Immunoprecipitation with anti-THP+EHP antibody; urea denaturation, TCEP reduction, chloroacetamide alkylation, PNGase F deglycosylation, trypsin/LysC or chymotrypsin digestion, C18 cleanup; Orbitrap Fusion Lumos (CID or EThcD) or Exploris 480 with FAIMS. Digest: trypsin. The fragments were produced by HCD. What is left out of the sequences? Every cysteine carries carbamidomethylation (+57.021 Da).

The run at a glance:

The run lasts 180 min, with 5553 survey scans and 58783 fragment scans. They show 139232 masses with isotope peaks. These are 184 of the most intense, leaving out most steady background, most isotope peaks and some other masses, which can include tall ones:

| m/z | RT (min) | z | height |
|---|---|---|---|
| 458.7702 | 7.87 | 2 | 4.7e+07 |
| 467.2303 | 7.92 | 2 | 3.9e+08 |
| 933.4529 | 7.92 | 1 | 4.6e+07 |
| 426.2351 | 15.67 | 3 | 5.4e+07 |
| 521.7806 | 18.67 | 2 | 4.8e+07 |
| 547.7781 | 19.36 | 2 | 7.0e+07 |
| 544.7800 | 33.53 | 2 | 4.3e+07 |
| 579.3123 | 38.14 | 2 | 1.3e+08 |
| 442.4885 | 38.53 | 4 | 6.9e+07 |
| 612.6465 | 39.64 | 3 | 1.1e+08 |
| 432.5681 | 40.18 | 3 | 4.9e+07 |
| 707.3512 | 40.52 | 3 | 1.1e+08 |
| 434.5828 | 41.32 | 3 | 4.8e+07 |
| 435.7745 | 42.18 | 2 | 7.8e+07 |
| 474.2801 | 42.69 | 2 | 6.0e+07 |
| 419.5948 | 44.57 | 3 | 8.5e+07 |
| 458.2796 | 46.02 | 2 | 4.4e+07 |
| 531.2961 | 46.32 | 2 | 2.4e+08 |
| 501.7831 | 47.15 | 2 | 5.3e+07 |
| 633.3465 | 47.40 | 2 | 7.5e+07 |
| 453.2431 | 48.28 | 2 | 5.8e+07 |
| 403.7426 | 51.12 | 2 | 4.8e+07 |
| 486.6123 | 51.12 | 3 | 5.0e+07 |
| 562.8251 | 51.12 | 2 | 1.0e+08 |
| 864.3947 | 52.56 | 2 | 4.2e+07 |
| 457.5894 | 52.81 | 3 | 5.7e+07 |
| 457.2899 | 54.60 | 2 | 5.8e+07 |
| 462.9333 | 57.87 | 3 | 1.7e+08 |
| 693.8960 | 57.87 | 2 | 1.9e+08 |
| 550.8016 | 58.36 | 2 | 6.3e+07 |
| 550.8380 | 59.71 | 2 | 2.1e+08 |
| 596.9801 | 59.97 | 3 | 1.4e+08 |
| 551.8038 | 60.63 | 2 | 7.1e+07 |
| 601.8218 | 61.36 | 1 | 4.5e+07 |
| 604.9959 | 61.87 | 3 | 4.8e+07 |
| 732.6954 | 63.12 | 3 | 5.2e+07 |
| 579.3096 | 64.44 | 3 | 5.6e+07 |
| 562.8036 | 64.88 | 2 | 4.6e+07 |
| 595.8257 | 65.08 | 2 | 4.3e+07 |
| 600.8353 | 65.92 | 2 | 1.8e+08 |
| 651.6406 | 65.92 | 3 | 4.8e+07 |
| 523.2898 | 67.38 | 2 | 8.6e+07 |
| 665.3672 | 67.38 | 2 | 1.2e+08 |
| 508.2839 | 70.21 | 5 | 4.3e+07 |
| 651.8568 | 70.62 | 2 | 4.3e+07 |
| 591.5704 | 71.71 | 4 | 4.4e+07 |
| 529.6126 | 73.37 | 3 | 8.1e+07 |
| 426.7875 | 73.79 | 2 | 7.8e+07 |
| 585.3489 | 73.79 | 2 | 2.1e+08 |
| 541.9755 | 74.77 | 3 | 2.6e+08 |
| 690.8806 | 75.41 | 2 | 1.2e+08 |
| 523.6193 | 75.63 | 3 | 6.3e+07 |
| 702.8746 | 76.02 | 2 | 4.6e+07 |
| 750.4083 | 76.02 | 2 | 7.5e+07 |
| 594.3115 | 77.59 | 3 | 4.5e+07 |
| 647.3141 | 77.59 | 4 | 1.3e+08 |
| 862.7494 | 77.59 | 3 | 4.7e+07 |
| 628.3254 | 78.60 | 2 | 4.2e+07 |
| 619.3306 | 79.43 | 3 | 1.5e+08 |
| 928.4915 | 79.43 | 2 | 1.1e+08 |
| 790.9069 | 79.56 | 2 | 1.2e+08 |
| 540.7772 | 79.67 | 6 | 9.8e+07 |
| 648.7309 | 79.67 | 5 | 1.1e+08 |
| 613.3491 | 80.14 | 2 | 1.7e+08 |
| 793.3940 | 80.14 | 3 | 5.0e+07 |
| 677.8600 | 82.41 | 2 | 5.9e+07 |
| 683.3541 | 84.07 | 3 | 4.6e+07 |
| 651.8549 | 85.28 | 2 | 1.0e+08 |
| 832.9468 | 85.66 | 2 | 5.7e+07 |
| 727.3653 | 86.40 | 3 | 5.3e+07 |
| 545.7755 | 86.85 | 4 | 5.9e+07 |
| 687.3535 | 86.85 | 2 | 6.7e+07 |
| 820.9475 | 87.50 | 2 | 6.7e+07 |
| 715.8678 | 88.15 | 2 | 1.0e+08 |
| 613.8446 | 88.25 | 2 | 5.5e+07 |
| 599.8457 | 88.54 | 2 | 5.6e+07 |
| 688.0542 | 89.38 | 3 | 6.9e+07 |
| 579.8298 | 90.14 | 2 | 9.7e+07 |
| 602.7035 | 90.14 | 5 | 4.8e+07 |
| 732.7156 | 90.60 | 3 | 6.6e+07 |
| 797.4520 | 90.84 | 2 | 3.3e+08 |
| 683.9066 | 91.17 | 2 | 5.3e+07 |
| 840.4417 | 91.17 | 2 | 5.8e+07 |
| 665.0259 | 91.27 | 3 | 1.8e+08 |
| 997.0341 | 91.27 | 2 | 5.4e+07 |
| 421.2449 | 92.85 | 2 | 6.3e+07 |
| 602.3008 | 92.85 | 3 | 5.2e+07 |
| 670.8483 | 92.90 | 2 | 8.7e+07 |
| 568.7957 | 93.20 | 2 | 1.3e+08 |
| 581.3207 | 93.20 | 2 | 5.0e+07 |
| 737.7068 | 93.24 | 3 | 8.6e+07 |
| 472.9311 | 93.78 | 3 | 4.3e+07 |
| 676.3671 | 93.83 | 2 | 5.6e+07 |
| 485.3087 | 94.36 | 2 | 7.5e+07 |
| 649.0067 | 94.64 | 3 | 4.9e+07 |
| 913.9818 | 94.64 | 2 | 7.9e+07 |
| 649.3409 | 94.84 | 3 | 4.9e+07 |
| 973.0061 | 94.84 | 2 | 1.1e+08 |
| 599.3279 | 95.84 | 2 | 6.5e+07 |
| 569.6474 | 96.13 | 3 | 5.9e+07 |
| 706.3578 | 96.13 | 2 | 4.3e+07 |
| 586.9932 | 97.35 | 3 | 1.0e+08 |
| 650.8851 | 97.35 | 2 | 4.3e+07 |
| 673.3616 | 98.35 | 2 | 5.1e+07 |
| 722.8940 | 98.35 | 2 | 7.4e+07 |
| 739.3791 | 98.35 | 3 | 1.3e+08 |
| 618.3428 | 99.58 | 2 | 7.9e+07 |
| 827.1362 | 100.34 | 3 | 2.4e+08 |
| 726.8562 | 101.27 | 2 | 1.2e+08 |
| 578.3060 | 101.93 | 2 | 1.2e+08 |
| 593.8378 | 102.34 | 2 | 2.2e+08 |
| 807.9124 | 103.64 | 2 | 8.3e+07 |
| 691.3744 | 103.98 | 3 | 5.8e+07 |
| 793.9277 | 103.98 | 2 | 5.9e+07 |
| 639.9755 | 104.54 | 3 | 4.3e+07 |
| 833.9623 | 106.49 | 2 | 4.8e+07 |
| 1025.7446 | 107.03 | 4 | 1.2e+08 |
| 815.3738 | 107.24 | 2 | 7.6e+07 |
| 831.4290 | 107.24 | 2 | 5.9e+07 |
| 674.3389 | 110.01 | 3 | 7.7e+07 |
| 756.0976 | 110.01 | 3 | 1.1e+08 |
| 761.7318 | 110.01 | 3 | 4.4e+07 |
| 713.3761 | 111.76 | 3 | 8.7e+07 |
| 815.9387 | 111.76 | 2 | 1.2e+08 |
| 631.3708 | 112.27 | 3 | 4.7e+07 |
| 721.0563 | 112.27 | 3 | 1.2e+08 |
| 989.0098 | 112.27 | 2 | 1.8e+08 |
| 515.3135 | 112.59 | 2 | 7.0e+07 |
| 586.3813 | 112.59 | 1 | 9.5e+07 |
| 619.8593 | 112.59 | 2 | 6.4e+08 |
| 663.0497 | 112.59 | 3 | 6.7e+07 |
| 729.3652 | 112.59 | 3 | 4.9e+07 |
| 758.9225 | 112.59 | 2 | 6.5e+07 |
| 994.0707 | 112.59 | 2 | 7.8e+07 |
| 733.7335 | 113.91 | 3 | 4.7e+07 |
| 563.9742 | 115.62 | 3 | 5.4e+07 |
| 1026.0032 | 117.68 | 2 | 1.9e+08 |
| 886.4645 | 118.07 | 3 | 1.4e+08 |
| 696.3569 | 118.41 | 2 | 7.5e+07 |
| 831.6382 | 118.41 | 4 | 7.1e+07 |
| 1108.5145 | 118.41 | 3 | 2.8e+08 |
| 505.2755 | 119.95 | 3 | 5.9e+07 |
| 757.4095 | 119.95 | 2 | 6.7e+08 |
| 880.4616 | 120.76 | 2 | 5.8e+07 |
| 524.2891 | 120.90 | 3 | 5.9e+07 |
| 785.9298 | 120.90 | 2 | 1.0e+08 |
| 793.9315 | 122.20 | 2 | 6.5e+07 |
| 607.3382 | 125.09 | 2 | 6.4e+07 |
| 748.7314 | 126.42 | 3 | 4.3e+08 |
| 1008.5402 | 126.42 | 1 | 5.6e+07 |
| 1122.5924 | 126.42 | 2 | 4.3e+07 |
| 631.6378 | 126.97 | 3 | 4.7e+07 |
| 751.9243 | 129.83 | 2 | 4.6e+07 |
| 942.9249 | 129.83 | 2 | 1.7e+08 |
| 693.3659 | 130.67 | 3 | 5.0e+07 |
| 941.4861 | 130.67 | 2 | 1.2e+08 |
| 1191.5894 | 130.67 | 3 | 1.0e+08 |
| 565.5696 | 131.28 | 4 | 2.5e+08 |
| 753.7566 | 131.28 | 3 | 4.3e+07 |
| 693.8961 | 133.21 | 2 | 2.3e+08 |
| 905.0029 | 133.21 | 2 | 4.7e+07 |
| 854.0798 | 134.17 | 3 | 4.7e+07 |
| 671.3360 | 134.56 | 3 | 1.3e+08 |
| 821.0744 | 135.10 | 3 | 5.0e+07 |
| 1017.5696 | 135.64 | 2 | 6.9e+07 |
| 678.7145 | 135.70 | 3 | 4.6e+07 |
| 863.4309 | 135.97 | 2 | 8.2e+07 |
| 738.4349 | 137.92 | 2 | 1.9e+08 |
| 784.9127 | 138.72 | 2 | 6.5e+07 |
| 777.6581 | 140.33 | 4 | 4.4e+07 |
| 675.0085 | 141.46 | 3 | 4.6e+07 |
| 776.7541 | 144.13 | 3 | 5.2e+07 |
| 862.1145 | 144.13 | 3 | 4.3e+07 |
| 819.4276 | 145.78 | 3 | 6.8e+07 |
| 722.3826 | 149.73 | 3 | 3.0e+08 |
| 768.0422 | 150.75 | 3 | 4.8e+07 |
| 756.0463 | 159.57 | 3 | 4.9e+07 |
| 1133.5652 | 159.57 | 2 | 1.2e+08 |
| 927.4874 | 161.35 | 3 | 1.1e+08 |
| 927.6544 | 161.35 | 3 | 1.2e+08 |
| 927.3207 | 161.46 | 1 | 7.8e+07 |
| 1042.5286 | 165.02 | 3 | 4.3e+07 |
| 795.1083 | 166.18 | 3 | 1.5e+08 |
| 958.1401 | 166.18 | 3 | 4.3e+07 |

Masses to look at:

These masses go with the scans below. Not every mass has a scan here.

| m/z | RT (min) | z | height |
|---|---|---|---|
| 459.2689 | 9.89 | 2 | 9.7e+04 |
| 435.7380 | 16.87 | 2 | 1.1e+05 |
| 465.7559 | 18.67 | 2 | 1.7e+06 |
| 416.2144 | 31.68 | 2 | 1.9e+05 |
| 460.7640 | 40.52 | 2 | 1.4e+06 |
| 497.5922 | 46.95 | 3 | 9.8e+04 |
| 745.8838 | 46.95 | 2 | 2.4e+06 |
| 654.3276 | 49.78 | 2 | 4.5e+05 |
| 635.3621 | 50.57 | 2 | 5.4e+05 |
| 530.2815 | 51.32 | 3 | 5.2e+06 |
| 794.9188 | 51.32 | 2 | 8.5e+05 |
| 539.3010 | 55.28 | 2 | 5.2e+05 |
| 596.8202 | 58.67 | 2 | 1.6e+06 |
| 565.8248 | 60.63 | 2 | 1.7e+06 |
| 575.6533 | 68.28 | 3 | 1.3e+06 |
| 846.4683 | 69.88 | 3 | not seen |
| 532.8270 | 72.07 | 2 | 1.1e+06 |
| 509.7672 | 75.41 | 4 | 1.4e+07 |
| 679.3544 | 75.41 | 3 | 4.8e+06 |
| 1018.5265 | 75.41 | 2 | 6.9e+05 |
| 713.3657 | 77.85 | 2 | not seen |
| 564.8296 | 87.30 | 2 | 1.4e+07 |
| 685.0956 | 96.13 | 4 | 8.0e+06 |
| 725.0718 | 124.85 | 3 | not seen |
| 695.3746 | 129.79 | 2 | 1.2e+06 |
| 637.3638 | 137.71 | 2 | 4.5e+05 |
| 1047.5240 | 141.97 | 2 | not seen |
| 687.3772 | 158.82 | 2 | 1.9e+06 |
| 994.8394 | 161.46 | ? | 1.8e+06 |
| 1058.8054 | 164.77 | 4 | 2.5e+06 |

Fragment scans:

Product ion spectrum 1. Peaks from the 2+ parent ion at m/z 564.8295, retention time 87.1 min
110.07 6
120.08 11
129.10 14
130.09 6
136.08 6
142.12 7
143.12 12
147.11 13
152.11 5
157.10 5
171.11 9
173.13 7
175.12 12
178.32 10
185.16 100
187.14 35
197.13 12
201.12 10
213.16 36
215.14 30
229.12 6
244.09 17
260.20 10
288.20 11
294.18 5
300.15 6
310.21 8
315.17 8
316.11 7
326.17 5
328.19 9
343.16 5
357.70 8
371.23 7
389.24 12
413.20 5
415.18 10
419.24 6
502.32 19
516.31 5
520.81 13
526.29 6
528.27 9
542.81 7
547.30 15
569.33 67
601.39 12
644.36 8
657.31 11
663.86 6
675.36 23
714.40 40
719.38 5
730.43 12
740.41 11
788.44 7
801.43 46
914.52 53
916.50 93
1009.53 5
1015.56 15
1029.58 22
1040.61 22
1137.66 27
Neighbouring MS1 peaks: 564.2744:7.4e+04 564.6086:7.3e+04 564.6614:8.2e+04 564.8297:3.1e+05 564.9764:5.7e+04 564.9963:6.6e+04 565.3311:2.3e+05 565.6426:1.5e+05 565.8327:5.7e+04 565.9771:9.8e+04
Peak annotations: 147.11 -> y1 | 260.20 -> y2 | 389.24 -> y3 | 502.32 -> y4 | 601.39 -> y5 | 730.43 -> y6 | 916.50 -> y8 | 1029.58 -> y9 | 213.16 -> b2 | 328.19 -> b3 | 528.27 -> b5 | 740.41 -> b7 | 129.10 -> y1-H2O | 130.09 -> y1-NH3 | 371.23 -> y3-H2O | 185.16 -> a2 | 300.15 -> internal-LDA | 316.11 -> internal-DAE | 415.18 -> internal-DAEV
Proposed peptide: VLDAEVLELK - very strong, 99%
Probable second peptide in the scan: LTISPDLIEK/2 at m/z 564.83, with 215.14 -> b2 | 714.40 -> y6 | 801.43 -> y7 | 914.52 -> y8 | 1015.56 -> y9

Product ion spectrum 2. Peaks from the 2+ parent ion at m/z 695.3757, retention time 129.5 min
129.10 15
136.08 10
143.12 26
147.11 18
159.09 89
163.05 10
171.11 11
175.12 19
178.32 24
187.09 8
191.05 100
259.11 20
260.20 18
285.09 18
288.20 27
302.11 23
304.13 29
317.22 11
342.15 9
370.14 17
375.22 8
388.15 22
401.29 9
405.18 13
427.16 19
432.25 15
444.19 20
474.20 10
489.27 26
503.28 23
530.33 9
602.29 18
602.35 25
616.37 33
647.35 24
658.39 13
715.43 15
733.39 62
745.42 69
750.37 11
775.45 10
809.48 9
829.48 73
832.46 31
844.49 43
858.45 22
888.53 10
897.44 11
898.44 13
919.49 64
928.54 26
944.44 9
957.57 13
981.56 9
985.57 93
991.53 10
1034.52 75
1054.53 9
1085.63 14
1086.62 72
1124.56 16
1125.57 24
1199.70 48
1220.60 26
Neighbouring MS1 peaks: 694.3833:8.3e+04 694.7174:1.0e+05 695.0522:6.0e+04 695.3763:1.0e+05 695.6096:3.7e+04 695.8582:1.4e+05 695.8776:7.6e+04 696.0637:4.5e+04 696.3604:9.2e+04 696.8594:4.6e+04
Peak annotations: 147.11 -> y1 | 317.22 -> y3 | 432.25 -> y4 | 503.28 -> y5 | 616.37 -> y6 | 715.43 -> y7 | 829.48 -> y8 | 928.54 -> y9 | 985.57 -> y10 | 1086.62 -> y11 | 1199.70 -> y12 | 191.05 -> b1 | 304.13 -> b2 | 405.18 -> b3 | 129.10 -> y1-H2O | 444.19 -> b4-H2O | 163.05 -> a1
Proposed peptide: [+43.0058]-M[+15.9949]LTGVNVLADAVK - strong, 90%

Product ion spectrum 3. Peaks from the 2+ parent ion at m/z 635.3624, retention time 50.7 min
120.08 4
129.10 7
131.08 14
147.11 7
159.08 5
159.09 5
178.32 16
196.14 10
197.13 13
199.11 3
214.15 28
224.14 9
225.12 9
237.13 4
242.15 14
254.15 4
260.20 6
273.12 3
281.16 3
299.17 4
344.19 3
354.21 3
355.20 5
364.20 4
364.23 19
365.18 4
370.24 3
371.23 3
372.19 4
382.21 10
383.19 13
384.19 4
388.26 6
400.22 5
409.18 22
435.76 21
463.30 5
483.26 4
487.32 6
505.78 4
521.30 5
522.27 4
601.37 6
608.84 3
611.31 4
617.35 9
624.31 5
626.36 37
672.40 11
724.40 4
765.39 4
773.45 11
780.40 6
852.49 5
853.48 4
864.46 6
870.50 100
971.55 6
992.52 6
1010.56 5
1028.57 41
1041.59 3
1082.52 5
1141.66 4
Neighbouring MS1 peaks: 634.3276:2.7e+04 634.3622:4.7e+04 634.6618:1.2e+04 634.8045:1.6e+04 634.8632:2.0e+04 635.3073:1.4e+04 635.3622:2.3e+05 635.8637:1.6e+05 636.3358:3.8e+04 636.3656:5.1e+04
Peak annotations: 147.11 -> y1 | 260.20 -> y2 | 388.26 -> y3 | 487.32 -> y4 | 601.37 -> y5 | 672.40 -> y6 | 773.45 -> y7 | 870.50 -> y8 | 435.76 -> y8²⁺ | 971.55 -> y9 | 1028.57 -> y10 | 1141.66 -> y11 | 242.15 -> b2 | 299.17 -> b3 | 400.22 -> b4 | 129.10 -> y1-H2O | 370.24 -> y3-H2O | 371.23 -> y3-NH3 | 852.49 -> y8-H2O | 853.48 -> y8-NH3 | 1010.56 -> y10-H2O | 505.78 -> y10-H2O²⁺ | 224.14 -> b2-H2O | 225.12 -> b2-NH3 | 281.16 -> b3-H2O | 382.21 -> b4-H2O | 383.19 -> b4-NH3 | 765.39 -> b8-H2O | 864.46 -> b9-H2O | 992.52 -> b10-H2O | 214.15 -> a2 | 626.36 -> precursor-H2O²⁺ | 131.08 -> internal-GT-CO | 159.08 -> internal-GT | 199.11 -> internal-TP | 384.19 -> internal-PTAN | 483.26 -> internal-PTANV | 611.31 -> internal-PTANVQ
Proposed peptide: QLGTPTANVQLK - very strong, 99%

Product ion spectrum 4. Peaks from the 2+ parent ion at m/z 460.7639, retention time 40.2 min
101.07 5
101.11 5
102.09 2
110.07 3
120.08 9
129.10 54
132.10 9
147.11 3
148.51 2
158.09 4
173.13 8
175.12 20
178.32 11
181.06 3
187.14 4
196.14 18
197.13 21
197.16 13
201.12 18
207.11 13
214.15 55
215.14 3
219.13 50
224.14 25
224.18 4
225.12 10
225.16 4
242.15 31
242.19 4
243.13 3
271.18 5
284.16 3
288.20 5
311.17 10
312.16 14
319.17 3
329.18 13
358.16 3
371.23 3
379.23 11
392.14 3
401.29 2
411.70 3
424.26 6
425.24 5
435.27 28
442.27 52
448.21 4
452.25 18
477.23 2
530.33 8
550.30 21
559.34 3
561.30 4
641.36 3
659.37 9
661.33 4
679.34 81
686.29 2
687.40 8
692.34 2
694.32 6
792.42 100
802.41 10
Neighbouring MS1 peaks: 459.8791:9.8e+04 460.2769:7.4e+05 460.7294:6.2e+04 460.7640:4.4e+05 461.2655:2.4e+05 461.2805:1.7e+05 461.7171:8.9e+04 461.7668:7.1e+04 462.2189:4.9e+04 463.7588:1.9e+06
Peak annotations: 175.12 -> y1 | 288.20 -> y2 | 435.27 -> y3 | 550.30 -> y4 | 679.34 -> y5 | 792.42 -> y6 | 242.19 -> b2 | 371.23 -> b3 | 158.09 -> y1-NH3 | 271.18 -> y2-NH3 | 661.33 -> y5-H2O | 224.18 -> b2-H2O | 225.16 -> b2-NH3 | 101.11 -> a1 | 452.25 -> precursor-NH3²⁺ | 358.16 -> internal-LED | 392.14 -> internal-EDF | 120.08 -> imm. F
Proposed peptide: KLEDFIR - very strong, 99%

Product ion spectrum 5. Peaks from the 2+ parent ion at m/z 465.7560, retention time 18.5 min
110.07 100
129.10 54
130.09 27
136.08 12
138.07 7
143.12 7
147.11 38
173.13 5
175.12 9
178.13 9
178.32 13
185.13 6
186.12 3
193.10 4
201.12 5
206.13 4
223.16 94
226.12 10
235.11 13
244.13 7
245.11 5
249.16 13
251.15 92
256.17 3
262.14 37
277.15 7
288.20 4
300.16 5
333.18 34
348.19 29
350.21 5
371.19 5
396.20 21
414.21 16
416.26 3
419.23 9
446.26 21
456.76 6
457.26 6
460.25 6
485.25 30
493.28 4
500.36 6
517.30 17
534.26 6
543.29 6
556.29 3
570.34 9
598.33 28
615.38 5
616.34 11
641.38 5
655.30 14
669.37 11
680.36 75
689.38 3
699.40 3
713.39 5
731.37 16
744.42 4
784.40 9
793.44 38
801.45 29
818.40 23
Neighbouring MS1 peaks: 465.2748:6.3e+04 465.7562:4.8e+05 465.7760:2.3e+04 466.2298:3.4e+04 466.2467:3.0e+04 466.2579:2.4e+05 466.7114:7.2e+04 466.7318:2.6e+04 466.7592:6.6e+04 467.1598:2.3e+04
Peak annotations: 147.11 -> y1 | 262.14 -> y2 | 333.18 -> y3 | 446.26 -> y4 | 517.30 -> y5 | 680.36 -> y6 | 793.44 -> y7 | 251.15 -> b2 | 414.21 -> b3 | 485.25 -> b4 | 598.33 -> b5 | 669.37 -> b6 | 784.40 -> b7 | 129.10 -> y1-H2O | 130.09 -> y1-NH3 | 244.13 -> y2-H2O | 245.11 -> y2-NH3 | 396.20 -> b3-H2O | 223.16 -> a2 | 570.34 -> a5 | 641.38 -> a6 | 185.13 -> internal-AL | 235.11 -> internal-YA | 249.16 -> internal-LY-CO | 256.17 -> internal-ALA | 277.15 -> internal-LY | 300.16 -> internal-LAD | 348.19 -> internal-LYA | 371.19 -> internal-ALAD | 419.23 -> internal-YALA | 110.07 -> imm. H | 136.08 -> imm. Y
Proposed peptide: HLYALADK - very strong, 99%
Probable second peptide in the scan: KGEDLVLR/2 at m/z 465.27, with 175.12 -> y1 | 186.12 -> b2 | 288.20 -> y2 | 500.36 -> y4 | 615.38 -> y5 | 744.42 -> y6 | 801.45 -> y7

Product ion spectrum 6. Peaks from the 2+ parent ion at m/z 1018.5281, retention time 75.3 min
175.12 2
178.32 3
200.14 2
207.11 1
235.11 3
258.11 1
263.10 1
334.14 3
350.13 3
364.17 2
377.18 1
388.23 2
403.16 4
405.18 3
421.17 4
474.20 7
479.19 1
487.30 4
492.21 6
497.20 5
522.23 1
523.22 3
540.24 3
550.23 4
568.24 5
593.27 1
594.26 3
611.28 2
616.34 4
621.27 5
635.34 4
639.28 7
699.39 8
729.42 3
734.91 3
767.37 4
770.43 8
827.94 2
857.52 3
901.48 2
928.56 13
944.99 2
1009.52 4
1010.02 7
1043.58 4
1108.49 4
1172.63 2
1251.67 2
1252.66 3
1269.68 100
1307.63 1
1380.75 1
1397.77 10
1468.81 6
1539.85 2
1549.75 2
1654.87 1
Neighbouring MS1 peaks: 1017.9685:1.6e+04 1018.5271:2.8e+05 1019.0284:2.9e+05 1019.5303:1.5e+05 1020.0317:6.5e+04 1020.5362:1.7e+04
Peak annotations: 175.12 -> y1 | 388.23 -> y3 | 487.30 -> y4 | 616.34 -> y5 | 729.42 -> y6 | 857.52 -> y7 | 928.56 -> y8 | 1043.58 -> y9 | 1172.63 -> y10 | 1269.68 -> y11 | 635.34 -> y11²⁺ | 1397.77 -> y12 | 699.39 -> y12²⁺ | 1468.81 -> y13 | 734.91 -> y13²⁺ | 1539.85 -> y14 | 770.43 -> y14²⁺ | 1654.87 -> y15 | 827.94 -> y15²⁺ | 901.48 -> y16²⁺ | 944.99 -> y17²⁺ | 235.11 -> b2 | 497.20 -> b4 | 568.24 -> b5 | 639.28 -> b6 | 767.37 -> b7 | 1108.49 -> b10 | 1307.63 -> b12 | 1549.75 -> b14 | 1251.67 -> y11-H2O | 1252.66 -> y11-NH3 | 1380.75 -> y12-NH3 | 364.17 -> b3-H2O | 479.19 -> b4-H2O | 550.23 -> b5-H2O | 621.27 -> b6-H2O | 207.11 -> a2 | 540.24 -> a5 | 611.28 -> a6 | 1009.52 -> precursor-H2O²⁺ | 1010.02 -> precursor-NH3²⁺ | 200.14 -> internal-AK | 258.11 -> internal-DAA | 263.10 -> internal-FD | 334.14 -> internal-FDA | 350.13 -> internal-SFD | 405.18 -> internal-FDAA | 421.17 -> internal-SFDA
Proposed peptide: FSFDAAKPEDAKIEVNVR - very strong, 99%

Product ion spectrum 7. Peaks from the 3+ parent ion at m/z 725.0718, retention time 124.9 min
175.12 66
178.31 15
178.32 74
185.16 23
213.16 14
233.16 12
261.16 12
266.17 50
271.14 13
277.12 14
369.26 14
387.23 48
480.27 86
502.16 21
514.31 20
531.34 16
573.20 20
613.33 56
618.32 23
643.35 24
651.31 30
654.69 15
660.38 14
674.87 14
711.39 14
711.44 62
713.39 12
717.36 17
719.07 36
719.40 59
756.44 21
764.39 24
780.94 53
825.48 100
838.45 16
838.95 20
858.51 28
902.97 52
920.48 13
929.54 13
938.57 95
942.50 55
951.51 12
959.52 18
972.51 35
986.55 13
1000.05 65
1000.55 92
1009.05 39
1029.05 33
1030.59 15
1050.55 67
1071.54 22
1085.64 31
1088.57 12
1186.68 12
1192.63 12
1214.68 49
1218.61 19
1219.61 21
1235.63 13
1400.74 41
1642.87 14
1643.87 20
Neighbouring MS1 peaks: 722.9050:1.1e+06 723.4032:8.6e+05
Peak annotations: 175.12 -> y1 | 531.34 -> y4 | 266.17 -> y4²⁺ | 660.38 -> y5 | 387.23 -> y6²⁺ | 959.52 -> y8 | 480.27 -> y8²⁺ | 1088.57 -> y9 | 1235.63 -> y10 | 618.32 -> y10²⁺ | 674.87 -> y11²⁺ | 780.94 -> y13²⁺ | 838.45 -> y14²⁺ | 902.97 -> y15²⁺ | 213.16 -> b2 | 369.26 -> b3 | 613.33 -> b5 | 825.48 -> b7 | 938.57 -> b8 | 1085.64 -> b9 | 1214.68 -> b10 | 1400.74 -> b12 | 1642.87 -> b14 | 1000.05 -> b17²⁺ | 514.31 -> y4-NH3 | 643.35 -> y5-NH3 | 756.44 -> y6-NH3 | 942.50 -> y8-NH3 | 1071.54 -> y9-NH3 | 1218.61 -> y10-NH3 | 972.51 -> y16-NH3²⁺ | 1029.05 -> y17-NH3²⁺ | 185.16 -> a2 | 1186.68 -> a10 | 719.07 -> precursor-H2O³⁺ | 719.40 -> precursor-NH3³⁺ | 233.16 -> internal-IF-CO | 261.16 -> internal-IF | 277.12 -> internal-FE | 838.95 -> y14²⁺ 13C | 1000.55 -> b17²⁺ 13C | 1219.61 -> y10-NH3 13C | 1643.87 -> b14 13C
Proposed peptide: VLREDIVIFEGELESLRR - very strong, 99%

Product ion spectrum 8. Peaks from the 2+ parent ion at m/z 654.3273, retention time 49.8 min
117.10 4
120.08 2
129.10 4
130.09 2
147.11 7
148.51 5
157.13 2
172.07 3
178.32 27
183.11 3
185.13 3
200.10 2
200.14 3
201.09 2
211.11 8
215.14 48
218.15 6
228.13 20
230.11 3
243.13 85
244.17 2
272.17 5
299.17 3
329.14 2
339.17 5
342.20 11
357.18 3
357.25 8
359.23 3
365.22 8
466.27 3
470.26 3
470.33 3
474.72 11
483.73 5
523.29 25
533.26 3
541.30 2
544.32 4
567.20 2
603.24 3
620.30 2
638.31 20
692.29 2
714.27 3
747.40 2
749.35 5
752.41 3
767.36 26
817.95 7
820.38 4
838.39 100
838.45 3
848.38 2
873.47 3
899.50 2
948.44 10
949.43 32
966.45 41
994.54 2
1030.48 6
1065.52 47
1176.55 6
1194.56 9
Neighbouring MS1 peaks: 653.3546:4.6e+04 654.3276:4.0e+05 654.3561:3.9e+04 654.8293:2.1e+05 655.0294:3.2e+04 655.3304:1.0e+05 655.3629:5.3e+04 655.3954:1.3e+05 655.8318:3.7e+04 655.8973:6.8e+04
Peak annotations: 147.11 -> y1 | 218.15 -> y2 | 365.22 -> y3 | 466.27 -> y4 | 523.29 -> y5 | 638.31 -> y6 | 767.36 -> y7 | 838.39 -> y8 | 966.45 -> y9 | 483.73 -> y9²⁺ | 1065.52 -> y10 | 533.26 -> y10²⁺ | 1194.56 -> y11 | 243.13 -> b2 | 342.20 -> b3 | 470.26 -> b4 | 541.30 -> b5 | 129.10 -> y1-H2O | 130.09 -> y1-NH3 | 200.14 -> y2-H2O | 620.30 -> y6-H2O | 749.35 -> y7-H2O | 820.38 -> y8-H2O | 948.44 -> y9-H2O | 949.43 -> y9-NH3 | 474.72 -> y9-H2O²⁺ | 1176.55 -> y11-H2O | 215.14 -> a2 | 200.10 -> internal-QA | 201.09 -> internal-AE | 228.13 -> internal-VQ | 299.17 -> internal-VQA | 329.14 -> internal-QAE | 339.17 -> internal-EVQ-H2O | 357.18 -> internal-EVQ | 120.08 -> imm. F
Proposed peptide: LEVQAEDGTFAK - very strong, 99%

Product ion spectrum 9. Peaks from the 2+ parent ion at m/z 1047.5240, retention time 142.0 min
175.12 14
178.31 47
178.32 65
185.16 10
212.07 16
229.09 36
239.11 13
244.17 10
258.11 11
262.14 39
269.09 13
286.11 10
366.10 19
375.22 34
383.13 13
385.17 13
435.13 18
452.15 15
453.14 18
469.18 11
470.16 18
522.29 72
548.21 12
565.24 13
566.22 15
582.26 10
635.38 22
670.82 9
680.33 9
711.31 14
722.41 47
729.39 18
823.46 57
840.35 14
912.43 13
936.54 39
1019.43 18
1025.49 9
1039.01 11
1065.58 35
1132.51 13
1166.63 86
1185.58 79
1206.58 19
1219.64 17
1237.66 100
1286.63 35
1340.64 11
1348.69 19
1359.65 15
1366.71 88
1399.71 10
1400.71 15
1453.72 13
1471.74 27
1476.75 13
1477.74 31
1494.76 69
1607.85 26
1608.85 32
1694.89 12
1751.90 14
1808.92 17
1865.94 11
Peak annotations: 262.14 -> y2 | 375.22 -> y3 | 522.29 -> y4 | 635.38 -> y5 | 722.41 -> y6 | 823.46 -> y7 | 936.54 -> y8 | 1065.58 -> y9 | 1166.63 -> y10 | 1237.66 -> y11 | 1366.71 -> y12 | 1494.76 -> y13 | 1607.85 -> y14 | 1694.89 -> y15 | 1751.90 -> y16 | 1808.92 -> y17 | 1865.94 -> y18 | 229.09 -> b2 | 286.11 -> b3 | 1348.69 -> y12-H2O | 1476.75 -> y13-H2O | 1477.74 -> y13-NH3 | 212.07 -> b2-NH3 | 269.09 -> b3-NH3 | 383.13 -> b5-NH3 | 469.18 -> b6-H2O | 470.16 -> b6-NH3 | 582.26 -> b7-H2O | 711.31 -> b8-NH3 | 840.35 -> b9-NH3 | 1039.01 -> precursor-NH3²⁺ | 258.11 -> internal-QE | 1608.85 -> y14 13C
Proposed peptide: NNGGGSLQEATELTSLFIDK - very strong, 99%

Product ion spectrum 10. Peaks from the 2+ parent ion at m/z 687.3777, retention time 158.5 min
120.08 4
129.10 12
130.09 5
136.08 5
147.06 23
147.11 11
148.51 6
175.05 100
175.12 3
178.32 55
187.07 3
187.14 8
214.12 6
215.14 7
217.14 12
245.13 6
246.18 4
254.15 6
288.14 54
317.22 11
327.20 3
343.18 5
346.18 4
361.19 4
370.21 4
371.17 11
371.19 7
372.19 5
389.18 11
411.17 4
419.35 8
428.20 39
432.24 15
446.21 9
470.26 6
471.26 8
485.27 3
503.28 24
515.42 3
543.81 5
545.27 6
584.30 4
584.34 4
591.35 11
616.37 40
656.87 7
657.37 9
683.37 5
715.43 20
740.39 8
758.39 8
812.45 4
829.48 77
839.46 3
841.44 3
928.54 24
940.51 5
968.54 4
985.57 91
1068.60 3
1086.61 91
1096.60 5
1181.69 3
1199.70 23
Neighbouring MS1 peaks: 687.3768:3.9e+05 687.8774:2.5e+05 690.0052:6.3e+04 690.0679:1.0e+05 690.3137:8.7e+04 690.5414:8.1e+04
Relative to scan 2, the neutral mass is about 16.00 Da lighter. Recurring here: that scan's y5, y6, y7, y8, y9, y10, y11 and y12. Moved by the same mass: scan 2's b1 to 175.05, b2 to 288.14, b3 to 389.18.
Peak annotations: 147.11 -> y1 | 246.18 -> y2 | 317.22 -> y3 | 432.24 -> y4 | 503.28 -> y5 | 616.37 -> y6 | 715.43 -> y7 | 829.48 -> y8 | 928.54 -> y9 | 985.57 -> y10 | 1086.61 -> y11 | 543.81 -> y11²⁺ | 1199.70 -> y12 | 175.05 -> b1 | 288.14 -> b2 | 389.18 -> b3 | 446.21 -> b4 | 545.27 -> b5 | 758.39 -> b7 | 129.10 -> y1-H2O | 130.09 -> y1-NH3 | 485.27 -> y5-H2O | 812.45 -> y8-NH3 | 968.54 -> y10-NH3 | 1068.60 -> y11-H2O | 1181.69 -> y12-H2O | 591.35 -> y12-H2O²⁺ | 371.17 -> b3-H2O | 428.20 -> b4-H2O | 147.06 -> a1 | 361.19 -> a3 | 187.07 -> internal-AD | 187.14 -> internal-LT-CO | 214.12 -> internal-VN | 215.14 -> internal-LT | 327.20 -> internal-NVL | 370.21 -> internal-GVNV | 371.19 -> internal-LADA | 372.19 -> internal-TGVN
Proposed peptide: [+43.0058]-MLTGVNVLADAVK - strong, 85%

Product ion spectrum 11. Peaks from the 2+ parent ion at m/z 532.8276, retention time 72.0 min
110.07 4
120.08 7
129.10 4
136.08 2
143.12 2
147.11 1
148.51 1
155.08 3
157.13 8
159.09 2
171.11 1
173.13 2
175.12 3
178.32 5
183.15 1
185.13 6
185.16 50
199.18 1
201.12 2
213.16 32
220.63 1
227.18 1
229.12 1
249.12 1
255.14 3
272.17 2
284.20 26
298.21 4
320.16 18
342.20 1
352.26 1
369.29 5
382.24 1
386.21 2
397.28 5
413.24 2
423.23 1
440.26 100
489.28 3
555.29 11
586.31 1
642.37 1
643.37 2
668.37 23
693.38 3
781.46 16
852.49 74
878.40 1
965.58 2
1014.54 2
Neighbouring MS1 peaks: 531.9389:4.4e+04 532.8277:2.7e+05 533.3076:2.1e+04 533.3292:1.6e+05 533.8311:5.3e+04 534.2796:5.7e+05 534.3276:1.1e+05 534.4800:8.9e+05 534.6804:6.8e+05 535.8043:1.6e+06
Peak annotations: 175.12 -> y1 | 272.17 -> y2 | 440.26 -> y4 | 555.29 -> y5 | 668.37 -> y6 | 781.46 -> y7 | 852.49 -> y8 | 965.58 -> y9 | 213.16 -> b2 | 284.20 -> b3 | 397.28 -> b4 | 255.14 -> y2-NH3 | 423.23 -> y4-NH3 | 185.16 -> a2 | 369.29 -> a4 | 157.13 -> internal-IA-CO | 185.13 -> internal-IA | 199.18 -> internal-IL-CO | 201.12 -> internal-LD-CO | 227.18 -> internal-IL | 229.12 -> internal-LD | 298.21 -> internal-IAI | 342.20 -> internal-ILD | 413.24 -> internal-AILD
Proposed peptide: VIAILDPAPR - very strong, 99%

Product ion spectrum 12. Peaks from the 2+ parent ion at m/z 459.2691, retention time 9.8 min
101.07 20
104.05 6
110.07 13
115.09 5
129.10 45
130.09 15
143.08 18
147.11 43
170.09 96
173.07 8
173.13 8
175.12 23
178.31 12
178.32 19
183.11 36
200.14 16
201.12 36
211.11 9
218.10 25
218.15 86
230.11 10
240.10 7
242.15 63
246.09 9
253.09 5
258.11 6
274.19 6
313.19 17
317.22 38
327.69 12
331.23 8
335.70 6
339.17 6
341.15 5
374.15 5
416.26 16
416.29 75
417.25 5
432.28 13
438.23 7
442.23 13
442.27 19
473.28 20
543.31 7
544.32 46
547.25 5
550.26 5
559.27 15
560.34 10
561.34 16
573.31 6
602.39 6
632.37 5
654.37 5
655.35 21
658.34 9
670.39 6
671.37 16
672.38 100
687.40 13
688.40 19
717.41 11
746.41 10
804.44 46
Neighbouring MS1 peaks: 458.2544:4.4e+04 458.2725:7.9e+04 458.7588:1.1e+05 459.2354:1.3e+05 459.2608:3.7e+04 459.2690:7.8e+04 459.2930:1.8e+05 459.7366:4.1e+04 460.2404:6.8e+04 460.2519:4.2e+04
Peak annotations: 147.11 -> y1 | 602.39 -> y5 | 717.41 -> y6 | 804.44 -> y7 | 201.12 -> b2 | 559.27 -> b5 | 129.10 -> y1-H2O | 130.09 -> y1-NH3 | 183.11 -> b2-H2O | 173.13 -> a2
Proposed peptide: ISDDKIVK - strong, 90% or LSGDLTAIK - very weak, 10%
Another sequence also explains some of the peaks.

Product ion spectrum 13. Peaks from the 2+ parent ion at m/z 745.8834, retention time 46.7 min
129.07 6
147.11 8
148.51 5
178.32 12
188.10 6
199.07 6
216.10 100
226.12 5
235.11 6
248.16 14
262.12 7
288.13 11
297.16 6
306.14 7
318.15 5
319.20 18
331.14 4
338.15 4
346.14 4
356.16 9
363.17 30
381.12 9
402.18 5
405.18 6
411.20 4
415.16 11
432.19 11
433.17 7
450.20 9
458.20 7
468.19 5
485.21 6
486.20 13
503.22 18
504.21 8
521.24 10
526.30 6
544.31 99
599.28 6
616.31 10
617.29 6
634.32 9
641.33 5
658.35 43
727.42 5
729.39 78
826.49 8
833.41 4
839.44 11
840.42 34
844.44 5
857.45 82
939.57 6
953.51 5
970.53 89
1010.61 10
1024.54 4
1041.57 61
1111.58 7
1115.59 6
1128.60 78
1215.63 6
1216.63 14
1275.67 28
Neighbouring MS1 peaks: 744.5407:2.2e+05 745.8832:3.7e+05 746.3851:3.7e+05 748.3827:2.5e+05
Peak annotations: 147.11 -> y1 | 248.16 -> y2 | 319.20 -> y3 | 544.31 -> y5 | 658.35 -> y6 | 729.39 -> y7 | 857.45 -> y8 | 970.53 -> y9 | 1041.57 -> y10 | 1128.60 -> y11 | 1275.67 -> y12 | 216.10 -> b2 | 363.17 -> b3 | 450.20 -> b4 | 521.24 -> b5 | 634.32 -> b6 | 833.41 -> b8 | 526.30 -> y5-H2O | 641.33 -> y6-NH3 | 839.44 -> y8-H2O | 840.42 -> y8-NH3 | 953.51 -> y9-NH3 | 1024.54 -> y10-NH3 | 1111.58 -> y11-NH3 | 199.07 -> b2-NH3 | 346.14 -> b3-NH3 | 432.19 -> b4-H2O | 433.17 -> b4-NH3 | 503.22 -> b5-H2O | 504.21 -> b5-NH3 | 616.31 -> b6-H2O | 617.29 -> b6-NH3 | 188.10 -> a2 | 226.12 -> internal-PQ | 235.11 -> internal-FS | 262.12 -> internal-NF | 288.13 -> internal-FSA-H2O | 297.16 -> internal-PQA | 306.14 -> internal-FSA | 411.20 -> internal-QANP
Proposed peptide: TNFSALQANPQATK - very strong, 99%

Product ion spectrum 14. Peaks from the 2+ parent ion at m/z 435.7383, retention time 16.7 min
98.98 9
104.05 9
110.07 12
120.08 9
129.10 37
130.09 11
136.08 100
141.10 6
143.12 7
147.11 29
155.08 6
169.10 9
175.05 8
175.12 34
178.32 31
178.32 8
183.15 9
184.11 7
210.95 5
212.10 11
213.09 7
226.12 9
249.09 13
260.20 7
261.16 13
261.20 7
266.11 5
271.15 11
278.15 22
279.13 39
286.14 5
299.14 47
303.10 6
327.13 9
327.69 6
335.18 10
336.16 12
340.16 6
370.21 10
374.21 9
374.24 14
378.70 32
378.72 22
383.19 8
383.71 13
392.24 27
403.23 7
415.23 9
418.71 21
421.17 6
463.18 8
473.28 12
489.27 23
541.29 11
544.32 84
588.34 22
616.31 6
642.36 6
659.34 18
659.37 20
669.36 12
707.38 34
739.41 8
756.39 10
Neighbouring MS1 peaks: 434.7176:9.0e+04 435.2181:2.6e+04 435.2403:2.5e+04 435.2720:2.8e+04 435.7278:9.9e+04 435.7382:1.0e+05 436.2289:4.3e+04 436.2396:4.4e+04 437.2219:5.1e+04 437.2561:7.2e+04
Peak annotations: 147.11 -> y1 | 261.16 -> y2 | 374.24 -> y3 | 489.27 -> y4 | 588.34 -> y5 | 659.37 -> y6 | 378.72 -> y7²⁺ | 212.10 -> b2 | 129.10 -> y1-H2O | 130.09 -> y1-NH3 | 266.11 -> b3-NH3 | 184.11 -> a2
Proposed peptide: NPAVDLNK - very strong, 99%
Probable second peptide in the scan: YYAVQAR/2 at m/z 435.73, with 175.12 -> y1 | 327.13 -> b2 | 374.21 -> y3 | 473.28 -> y4 | 544.32 -> y5 | 707.38 -> y6

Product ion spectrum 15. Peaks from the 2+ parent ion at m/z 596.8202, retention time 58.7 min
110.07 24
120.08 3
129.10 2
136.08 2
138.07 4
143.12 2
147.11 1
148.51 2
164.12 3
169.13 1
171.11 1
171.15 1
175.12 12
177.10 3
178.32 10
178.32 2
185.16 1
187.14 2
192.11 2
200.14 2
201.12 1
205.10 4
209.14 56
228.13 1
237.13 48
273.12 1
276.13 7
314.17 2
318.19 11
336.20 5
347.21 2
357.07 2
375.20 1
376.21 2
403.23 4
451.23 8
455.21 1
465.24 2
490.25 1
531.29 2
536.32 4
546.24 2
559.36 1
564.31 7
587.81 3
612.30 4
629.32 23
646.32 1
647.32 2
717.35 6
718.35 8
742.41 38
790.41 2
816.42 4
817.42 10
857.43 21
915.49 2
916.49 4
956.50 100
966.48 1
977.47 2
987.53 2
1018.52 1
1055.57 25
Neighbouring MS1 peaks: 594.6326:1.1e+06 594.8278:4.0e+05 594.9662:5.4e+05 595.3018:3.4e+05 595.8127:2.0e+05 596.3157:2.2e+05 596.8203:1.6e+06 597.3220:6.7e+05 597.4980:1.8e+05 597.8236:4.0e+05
Peak annotations: 175.12 -> y1 | 403.23 -> y3 | 629.32 -> y5 | 742.41 -> y6 | 857.43 -> y7 | 956.50 -> y8 | 1055.57 -> y9 | 237.13 -> b2 | 336.20 -> b3 | 451.23 -> b4 | 564.31 -> b5 | 790.41 -> b7 | 1018.52 -> b9 | 273.12 -> y2-NH3 | 612.30 -> y5-NH3 | 318.19 -> b3-H2O | 209.14 -> a2 | 536.32 -> a5 | 587.81 -> precursor-H2O²⁺ | 314.17 -> internal-VVD | 455.21 -> internal-DIPE | 110.07 -> imm. H
Proposed peptide: HVVDIPELDR - very strong, 99%

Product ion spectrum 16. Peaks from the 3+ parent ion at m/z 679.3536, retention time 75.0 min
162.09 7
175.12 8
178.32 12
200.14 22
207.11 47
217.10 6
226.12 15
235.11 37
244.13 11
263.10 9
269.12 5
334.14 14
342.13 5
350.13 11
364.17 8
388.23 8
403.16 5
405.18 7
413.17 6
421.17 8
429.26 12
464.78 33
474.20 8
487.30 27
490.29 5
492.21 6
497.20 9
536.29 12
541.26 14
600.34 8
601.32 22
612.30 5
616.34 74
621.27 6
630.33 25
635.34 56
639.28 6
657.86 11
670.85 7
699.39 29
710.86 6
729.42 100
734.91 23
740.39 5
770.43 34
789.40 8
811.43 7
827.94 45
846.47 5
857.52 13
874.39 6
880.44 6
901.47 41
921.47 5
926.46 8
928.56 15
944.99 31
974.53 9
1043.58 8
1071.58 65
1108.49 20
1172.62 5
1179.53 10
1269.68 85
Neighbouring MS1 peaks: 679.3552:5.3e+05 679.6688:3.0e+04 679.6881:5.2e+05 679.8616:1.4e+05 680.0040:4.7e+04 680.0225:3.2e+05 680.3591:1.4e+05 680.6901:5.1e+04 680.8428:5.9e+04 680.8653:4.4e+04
The same neutral mass as scan 6, at another charge and at about the same time. Recurring here: scan 6's y11, y11²⁺, y12²⁺, y13²⁺, y14²⁺, y15²⁺, y16²⁺ and y17²⁺.
Peak annotations: 175.12 -> y1 | 388.23 -> y3 | 487.30 -> y4 | 616.34 -> y5 | 729.42 -> y6 | 857.52 -> y7 | 429.26 -> y7²⁺ | 928.56 -> y8 | 464.78 -> y8²⁺ | 1043.58 -> y9 | 1172.62 -> y10 | 1269.68 -> y11 | 635.34 -> y11²⁺ | 699.39 -> y12²⁺ | 734.91 -> y13²⁺ | 770.43 -> y14²⁺ | 827.94 -> y15²⁺ | 901.47 -> y16²⁺ | 601.32 -> y16³⁺ | 944.99 -> y17²⁺ | 630.33 -> y17³⁺ | 235.11 -> b2 | 497.20 -> b4 | 639.28 -> b6 | 1108.49 -> b10 | 1179.53 -> b11 | 710.86 -> b13²⁺ | 217.10 -> b2-H2O | 364.17 -> b3-H2O | 621.27 -> b6-H2O | 207.11 -> a2 | 200.14 -> internal-AK | 263.10 -> internal-FD | 334.14 -> internal-FDA | 342.13 -> internal-PED | 350.13 -> internal-SFD | 405.18 -> internal-FDAA | 413.17 -> internal-PEDA | 421.17 -> internal-SFDA | 541.26 -> internal-PEDAK
Proposed peptide: FSFDAAKPEDAKIEVNVR - very strong, 99%

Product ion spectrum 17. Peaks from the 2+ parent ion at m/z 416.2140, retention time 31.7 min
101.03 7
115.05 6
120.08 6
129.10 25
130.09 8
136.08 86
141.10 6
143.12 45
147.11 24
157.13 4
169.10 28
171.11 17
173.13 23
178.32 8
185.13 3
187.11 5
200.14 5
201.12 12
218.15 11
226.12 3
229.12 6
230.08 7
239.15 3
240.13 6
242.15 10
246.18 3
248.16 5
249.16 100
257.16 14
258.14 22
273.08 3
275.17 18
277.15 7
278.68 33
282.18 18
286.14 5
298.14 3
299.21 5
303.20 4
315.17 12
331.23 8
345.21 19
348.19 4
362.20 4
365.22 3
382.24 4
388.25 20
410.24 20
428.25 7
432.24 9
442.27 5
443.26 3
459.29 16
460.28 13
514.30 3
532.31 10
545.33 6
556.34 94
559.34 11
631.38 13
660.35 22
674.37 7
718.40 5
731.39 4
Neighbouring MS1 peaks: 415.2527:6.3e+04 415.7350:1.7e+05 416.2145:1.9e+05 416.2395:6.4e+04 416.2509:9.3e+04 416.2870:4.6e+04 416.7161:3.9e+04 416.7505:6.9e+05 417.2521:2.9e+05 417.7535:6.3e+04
Peak annotations: 147.11 -> y1 | 218.15 -> y2 | 331.23 -> y3 | 460.28 -> y4 | 559.34 -> y5 | 674.37 -> y6 | 731.39 -> y7 | 101.03 -> b1 | 273.08 -> b3 | 129.10 -> y1-H2O | 130.09 -> y1-NH3 | 200.14 -> y2-H2O | 201.12 -> y2-NH3 | 442.27 -> y4-H2O
Proposed peptide: [+43.0058]-GGDVELAK - weak, 40%

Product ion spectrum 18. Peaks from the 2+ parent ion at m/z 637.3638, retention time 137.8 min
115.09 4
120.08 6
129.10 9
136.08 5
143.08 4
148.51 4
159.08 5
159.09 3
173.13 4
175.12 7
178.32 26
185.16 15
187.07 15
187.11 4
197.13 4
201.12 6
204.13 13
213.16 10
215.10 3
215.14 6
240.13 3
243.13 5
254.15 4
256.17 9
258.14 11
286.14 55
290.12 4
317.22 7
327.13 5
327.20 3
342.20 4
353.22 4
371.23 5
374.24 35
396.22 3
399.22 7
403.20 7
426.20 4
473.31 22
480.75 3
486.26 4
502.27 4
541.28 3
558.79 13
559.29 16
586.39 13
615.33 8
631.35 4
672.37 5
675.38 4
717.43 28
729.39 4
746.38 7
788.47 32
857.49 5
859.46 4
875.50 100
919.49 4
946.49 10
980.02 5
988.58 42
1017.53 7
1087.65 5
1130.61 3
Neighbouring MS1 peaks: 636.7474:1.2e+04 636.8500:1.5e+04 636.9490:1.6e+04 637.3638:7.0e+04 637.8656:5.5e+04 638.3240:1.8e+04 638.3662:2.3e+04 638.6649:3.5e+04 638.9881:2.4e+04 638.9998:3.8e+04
Peak annotations: 204.13 -> y2 | 317.22 -> y3 | 374.24 -> y4 | 473.31 -> y5 | 586.39 -> y6 | 717.43 -> y7 | 788.47 -> y8 | 875.50 -> y9 | 988.58 -> y10 | 1087.65 -> y11 | 187.07 -> b2 | 286.14 -> b3 | 399.22 -> b4 | 486.26 -> b5 | 129.10 -> y1-H2O | 187.11 -> y2-NH3 | 857.49 -> y9-H2O | 159.08 -> a2 | 258.14 -> a3 | 371.23 -> a4 | 173.13 -> internal-LS-CO | 185.16 -> internal-VL-CO | 201.12 -> internal-LS | 213.16 -> internal-VL | 215.10 -> internal-DV | 290.12 -> internal-SAM | 327.20 -> internal-VGLG | 403.20 -> internal-LSAM
Proposed peptide: ADVLSAMLVGLGK - very strong, 99%

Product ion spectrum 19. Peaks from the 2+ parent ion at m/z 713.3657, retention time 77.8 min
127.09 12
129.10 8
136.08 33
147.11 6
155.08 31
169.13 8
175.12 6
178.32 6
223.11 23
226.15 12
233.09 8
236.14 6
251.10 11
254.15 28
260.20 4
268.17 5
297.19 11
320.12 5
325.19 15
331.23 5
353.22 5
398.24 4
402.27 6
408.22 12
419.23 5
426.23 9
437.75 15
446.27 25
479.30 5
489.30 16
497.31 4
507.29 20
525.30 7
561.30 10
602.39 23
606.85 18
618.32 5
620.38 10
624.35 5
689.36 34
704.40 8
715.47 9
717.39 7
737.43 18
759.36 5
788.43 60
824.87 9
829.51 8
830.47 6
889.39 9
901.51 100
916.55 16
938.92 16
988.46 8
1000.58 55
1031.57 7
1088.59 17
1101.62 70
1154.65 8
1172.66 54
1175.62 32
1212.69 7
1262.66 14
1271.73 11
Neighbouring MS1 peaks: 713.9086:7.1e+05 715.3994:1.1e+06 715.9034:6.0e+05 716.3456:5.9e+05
Peak annotations: 147.11 -> y1 | 260.20 -> y2 | 331.23 -> y3 | 402.27 -> y4 | 489.30 -> y5 | 602.39 -> y6 | 715.47 -> y7 | 829.51 -> y8 | 916.55 -> y9 | 1031.57 -> y10 | 1088.59 -> y11 | 1175.62 -> y12 | 1262.66 -> y13 | 251.10 -> b2 | 129.10 -> y1-H2O | 233.09 -> b2-H2O | 320.12 -> b3-H2O | 223.11 -> a2 | 136.08 -> imm. Y
Proposed peptide: YSSGDSNILSAALK - moderate, 75% or YSSGDSNLLSAALK - very weak, 25%
Mass alone cannot separate the I and L versions.
Probable second peptide in the scan: GPVATVLVQDGTLR/2 at m/z 713.41, with 155.08 -> b2 | 175.12 -> y1 | 254.15 -> b3 | 325.19 -> b4 | 426.23 -> b5 | 446.27 -> y4 | 525.30 -> b6 | 561.30 -> y5 | 689.36 -> y6 | 788.43 -> y7 | 901.51 -> y8 | 1000.58 -> y9 | 1101.62 -> y10 | 1172.66 -> y11 | 1271.73 -> y12

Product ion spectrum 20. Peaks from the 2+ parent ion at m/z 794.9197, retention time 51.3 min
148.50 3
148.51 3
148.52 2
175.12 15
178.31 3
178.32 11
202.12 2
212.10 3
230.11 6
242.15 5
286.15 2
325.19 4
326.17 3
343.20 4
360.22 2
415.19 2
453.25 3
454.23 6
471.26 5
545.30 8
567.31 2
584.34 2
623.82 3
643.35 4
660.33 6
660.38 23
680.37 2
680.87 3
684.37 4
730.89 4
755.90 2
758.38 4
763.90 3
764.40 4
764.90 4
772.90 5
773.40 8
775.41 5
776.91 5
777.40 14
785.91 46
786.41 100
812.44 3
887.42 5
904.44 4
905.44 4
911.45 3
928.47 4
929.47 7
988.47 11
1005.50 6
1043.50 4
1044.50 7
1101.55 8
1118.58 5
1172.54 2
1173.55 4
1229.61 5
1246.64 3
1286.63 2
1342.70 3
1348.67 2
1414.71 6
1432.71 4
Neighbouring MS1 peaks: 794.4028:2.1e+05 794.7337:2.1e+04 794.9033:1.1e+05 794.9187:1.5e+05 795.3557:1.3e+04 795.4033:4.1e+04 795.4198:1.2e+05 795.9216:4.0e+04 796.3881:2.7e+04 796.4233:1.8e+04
Peak annotations: 175.12 -> y1 | 660.38 -> y5 | 775.41 -> y6 | 904.44 -> y7 | 1005.50 -> y8 | 1118.58 -> y9 | 1246.64 -> y10 | 623.82 -> y10²⁺ | 680.37 -> y11²⁺ | 730.89 -> y12²⁺ | 230.11 -> b2 | 343.20 -> b3 | 471.26 -> b4 | 584.34 -> b5 | 1414.71 -> b12 | 286.15 -> y2-H2O | 758.38 -> y6-NH3 | 887.42 -> y7-NH3 | 988.47 -> y8-NH3 | 1101.55 -> y9-NH3 | 1229.61 -> y10-NH3 | 1342.70 -> y11-NH3 | 212.10 -> b2-H2O | 325.19 -> b3-H2O | 326.17 -> b3-NH3 | 453.25 -> b4-H2O | 454.23 -> b4-NH3 | 567.31 -> b5-NH3 | 911.45 -> b8-H2O | 202.12 -> a2 | 785.91 -> precursor-H2O²⁺ | 786.41 -> precursor-NH3²⁺ | 242.15 -> internal-LQ | 680.87 -> y11²⁺ 13C | 905.44 -> y7 13C
Proposed peptide: QTLQLTEDSLRER - very strong, 99%
Probable second peptide in the scan: REELLTADDELQR/2 at m/z 794.40, with 415.19 -> b3 | 545.30 -> y4 | 660.33 -> y5 | 928.47 -> b8 | 1043.50 -> b9 | 1172.54 -> b10

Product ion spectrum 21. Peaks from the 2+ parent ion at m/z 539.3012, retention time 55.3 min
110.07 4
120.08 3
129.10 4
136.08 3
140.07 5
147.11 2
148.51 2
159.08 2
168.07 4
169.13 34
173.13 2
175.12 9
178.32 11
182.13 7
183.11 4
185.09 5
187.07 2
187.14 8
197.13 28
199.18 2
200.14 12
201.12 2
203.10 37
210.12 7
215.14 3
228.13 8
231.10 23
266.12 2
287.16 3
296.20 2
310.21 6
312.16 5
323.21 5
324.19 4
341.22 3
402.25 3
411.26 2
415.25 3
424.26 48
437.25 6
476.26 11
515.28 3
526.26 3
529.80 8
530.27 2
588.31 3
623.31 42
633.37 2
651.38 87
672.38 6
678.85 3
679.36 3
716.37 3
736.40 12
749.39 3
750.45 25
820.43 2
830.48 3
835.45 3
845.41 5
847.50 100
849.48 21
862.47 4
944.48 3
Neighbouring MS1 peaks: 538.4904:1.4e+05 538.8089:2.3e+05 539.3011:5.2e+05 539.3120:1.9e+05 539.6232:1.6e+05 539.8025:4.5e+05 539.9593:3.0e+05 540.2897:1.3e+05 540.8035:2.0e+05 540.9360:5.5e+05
Peak annotations: 175.12 -> y1 | 437.25 -> y3 | 651.38 -> y5 | 750.45 -> y6 | 847.50 -> y7 | 424.26 -> y7²⁺ | 231.10 -> b2 | 633.37 -> y5-H2O | 830.48 -> y7-NH3 | 415.25 -> y7-H2O²⁺ | 203.10 -> a2 | 169.13 -> internal-PV-CO | 187.14 -> internal-LT-CO | 197.13 -> internal-PV | 215.14 -> internal-LT | 310.21 -> internal-PVL | 411.26 -> internal-PVLT | 136.08 -> imm. Y
Proposed peptide: TEPVLTYVR - very strong, 99%

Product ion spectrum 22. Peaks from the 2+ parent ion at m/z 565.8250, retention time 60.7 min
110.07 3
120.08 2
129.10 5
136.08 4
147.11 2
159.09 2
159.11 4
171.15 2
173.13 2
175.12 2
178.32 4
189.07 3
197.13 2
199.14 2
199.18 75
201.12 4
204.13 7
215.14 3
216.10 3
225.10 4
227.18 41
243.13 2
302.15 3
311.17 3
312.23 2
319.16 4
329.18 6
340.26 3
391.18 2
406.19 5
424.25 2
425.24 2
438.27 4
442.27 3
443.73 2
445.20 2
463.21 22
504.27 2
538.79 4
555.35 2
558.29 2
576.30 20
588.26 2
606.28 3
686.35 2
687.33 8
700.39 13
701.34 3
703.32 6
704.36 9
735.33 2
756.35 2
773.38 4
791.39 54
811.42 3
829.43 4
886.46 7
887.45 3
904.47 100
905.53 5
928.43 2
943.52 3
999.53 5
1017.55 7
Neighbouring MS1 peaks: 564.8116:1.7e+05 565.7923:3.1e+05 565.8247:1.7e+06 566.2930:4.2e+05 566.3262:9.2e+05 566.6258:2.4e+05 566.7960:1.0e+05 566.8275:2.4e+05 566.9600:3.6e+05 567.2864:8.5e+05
Peak annotations: 147.11 -> y1 | 204.13 -> y2 | 319.16 -> y3 | 406.19 -> y4 | 463.21 -> y5 | 576.30 -> y6 | 704.36 -> y7 | 791.39 -> y8 | 904.47 -> y9 | 1017.55 -> y10 | 227.18 -> b2 | 340.26 -> b3 | 555.35 -> b5 | 129.10 -> y1-H2O | 445.20 -> y5-H2O | 558.29 -> y6-H2O | 686.35 -> y7-H2O | 687.33 -> y7-NH3 | 773.38 -> y8-H2O | 886.46 -> y9-H2O | 887.45 -> y9-NH3 | 443.73 -> y9-H2O²⁺ | 199.18 -> a2 | 173.13 -> internal-LS-CO | 201.12 -> internal-LS | 216.10 -> internal-SQ | 311.17 -> internal-LSQ-H2O | 329.18 -> internal-LSQ | 442.27 -> internal-ILSQ
Proposed peptide: LILSQLGSDGK - very strong, 99%
Probable second peptide in the scan: MGIEPVIDEK/2 at m/z 565.79, with 189.07 -> b2 | 302.15 -> b3 | 391.18 -> y3 | 504.27 -> y4 | 700.39 -> y6 | 829.43 -> y7 | 999.53 -> y9

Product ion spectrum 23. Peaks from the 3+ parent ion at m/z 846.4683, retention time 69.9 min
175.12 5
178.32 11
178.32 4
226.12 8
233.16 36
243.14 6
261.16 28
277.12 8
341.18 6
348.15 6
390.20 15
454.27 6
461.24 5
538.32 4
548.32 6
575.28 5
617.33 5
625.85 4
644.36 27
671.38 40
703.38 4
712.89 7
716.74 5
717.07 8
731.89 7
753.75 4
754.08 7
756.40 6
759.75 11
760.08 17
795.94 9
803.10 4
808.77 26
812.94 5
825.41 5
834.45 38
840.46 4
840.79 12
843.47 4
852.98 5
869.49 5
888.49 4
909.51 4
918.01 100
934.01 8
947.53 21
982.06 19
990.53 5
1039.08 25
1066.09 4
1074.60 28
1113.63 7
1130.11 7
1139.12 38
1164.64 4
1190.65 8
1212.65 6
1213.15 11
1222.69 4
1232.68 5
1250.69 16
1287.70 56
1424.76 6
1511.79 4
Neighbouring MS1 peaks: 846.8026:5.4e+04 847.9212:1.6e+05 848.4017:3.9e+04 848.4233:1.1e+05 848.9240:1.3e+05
Peak annotations: 175.12 -> y1 | 671.38 -> y6 | 834.45 -> y7 | 947.53 -> y8 | 538.32 -> y9²⁺ | 1190.65 -> y10 | 1287.70 -> y11 | 644.36 -> y11²⁺ | 1424.76 -> y12 | 712.89 -> y12²⁺ | 1511.79 -> y13 | 756.40 -> y13²⁺ | 812.94 -> y14²⁺ | 869.49 -> y15²⁺ | 918.01 -> y16²⁺ | 982.06 -> y17²⁺ | 1039.08 -> y18²⁺ | 1074.60 -> y19²⁺ | 716.74 -> y19³⁺ | 1139.12 -> y20²⁺ | 759.75 -> y20³⁺ | 1212.65 -> y21²⁺ | 808.77 -> y21³⁺ | 261.16 -> b2 | 390.20 -> b3 | 461.24 -> b4 | 575.28 -> b5 | 703.38 -> b6 | 1113.63 -> b10 | 1250.69 -> b11 | 625.85 -> b11²⁺ | 731.89 -> b13²⁺ | 795.94 -> b14²⁺ | 934.01 -> b16²⁺ | 909.51 -> y16-NH3²⁺ | 1130.11 -> y20-H2O²⁺ | 548.32 -> b10-H2O²⁺ | 1232.68 -> b11-H2O | 617.33 -> b11-NH3²⁺ | 843.47 -> b15-H2O²⁺ | 233.16 -> a2 | 1222.69 -> a11 | 840.46 -> precursor-H2O³⁺ | 840.79 -> precursor-NH3³⁺ | 243.14 -> internal-NK | 277.12 -> internal-FE | 341.18 -> internal-PDK | 348.15 -> internal-FEA | 454.27 -> internal-PDKI | 717.07 -> y19³⁺ 13C | 760.08 -> y20³⁺ 13C | 1213.15 -> y21²⁺ 13C
Proposed peptide: IFEANKPLLSHPDKIYPGQTLR - very strong, 99%

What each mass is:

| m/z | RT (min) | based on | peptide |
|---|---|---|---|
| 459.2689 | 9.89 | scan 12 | ISDDKIVK |
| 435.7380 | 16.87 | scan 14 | NPAVDLNK |
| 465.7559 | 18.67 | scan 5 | HLYALADK |
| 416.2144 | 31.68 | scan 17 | [+43.0058]-GGDVELAK (only a guess) |
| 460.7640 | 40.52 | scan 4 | KLEDFIR |
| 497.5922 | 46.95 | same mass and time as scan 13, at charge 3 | TNFSALQANPQATK |
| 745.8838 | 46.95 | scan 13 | TNFSALQANPQATK |
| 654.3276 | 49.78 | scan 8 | LEVQAEDGTFAK |
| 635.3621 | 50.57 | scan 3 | QLGTPTANVQLK |
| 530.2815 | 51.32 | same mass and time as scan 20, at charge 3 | QTLQLTEDSLRER |
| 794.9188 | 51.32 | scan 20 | QTLQLTEDSLRER |
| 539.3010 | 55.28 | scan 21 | TEPVLTYVR |
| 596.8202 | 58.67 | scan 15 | HVVDIPELDR |
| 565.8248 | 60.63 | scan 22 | LILSQLGSDGK |
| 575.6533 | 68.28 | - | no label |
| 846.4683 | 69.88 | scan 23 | IFEANKPLLSHPDKIYPGQTLR |
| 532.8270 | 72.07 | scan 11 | VIAILDPAPR |
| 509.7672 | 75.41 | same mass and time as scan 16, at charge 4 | FSFDAAKPEDAKIEVNVR |
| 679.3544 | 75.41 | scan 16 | FSFDAAKPEDAKIEVNVR |
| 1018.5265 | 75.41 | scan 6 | FSFDAAKPEDAKIEVNVR |
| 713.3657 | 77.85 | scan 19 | YSSGDSNILSAALK (I or L uncertain) |
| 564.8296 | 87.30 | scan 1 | VLDAEVLELK |
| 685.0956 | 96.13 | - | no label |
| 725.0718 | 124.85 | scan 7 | VLREDIVIFEGELESLRR |
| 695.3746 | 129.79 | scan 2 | [+43.0058]-M[+15.9949]LTGVNVLADAVK |
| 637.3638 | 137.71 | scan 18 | ADVLSAMLVGLGK |
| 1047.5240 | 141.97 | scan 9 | NNGGGSLQEATELTSLFIDK |
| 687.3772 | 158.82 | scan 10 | [+43.0058]-MLTGVNVLADAVK |
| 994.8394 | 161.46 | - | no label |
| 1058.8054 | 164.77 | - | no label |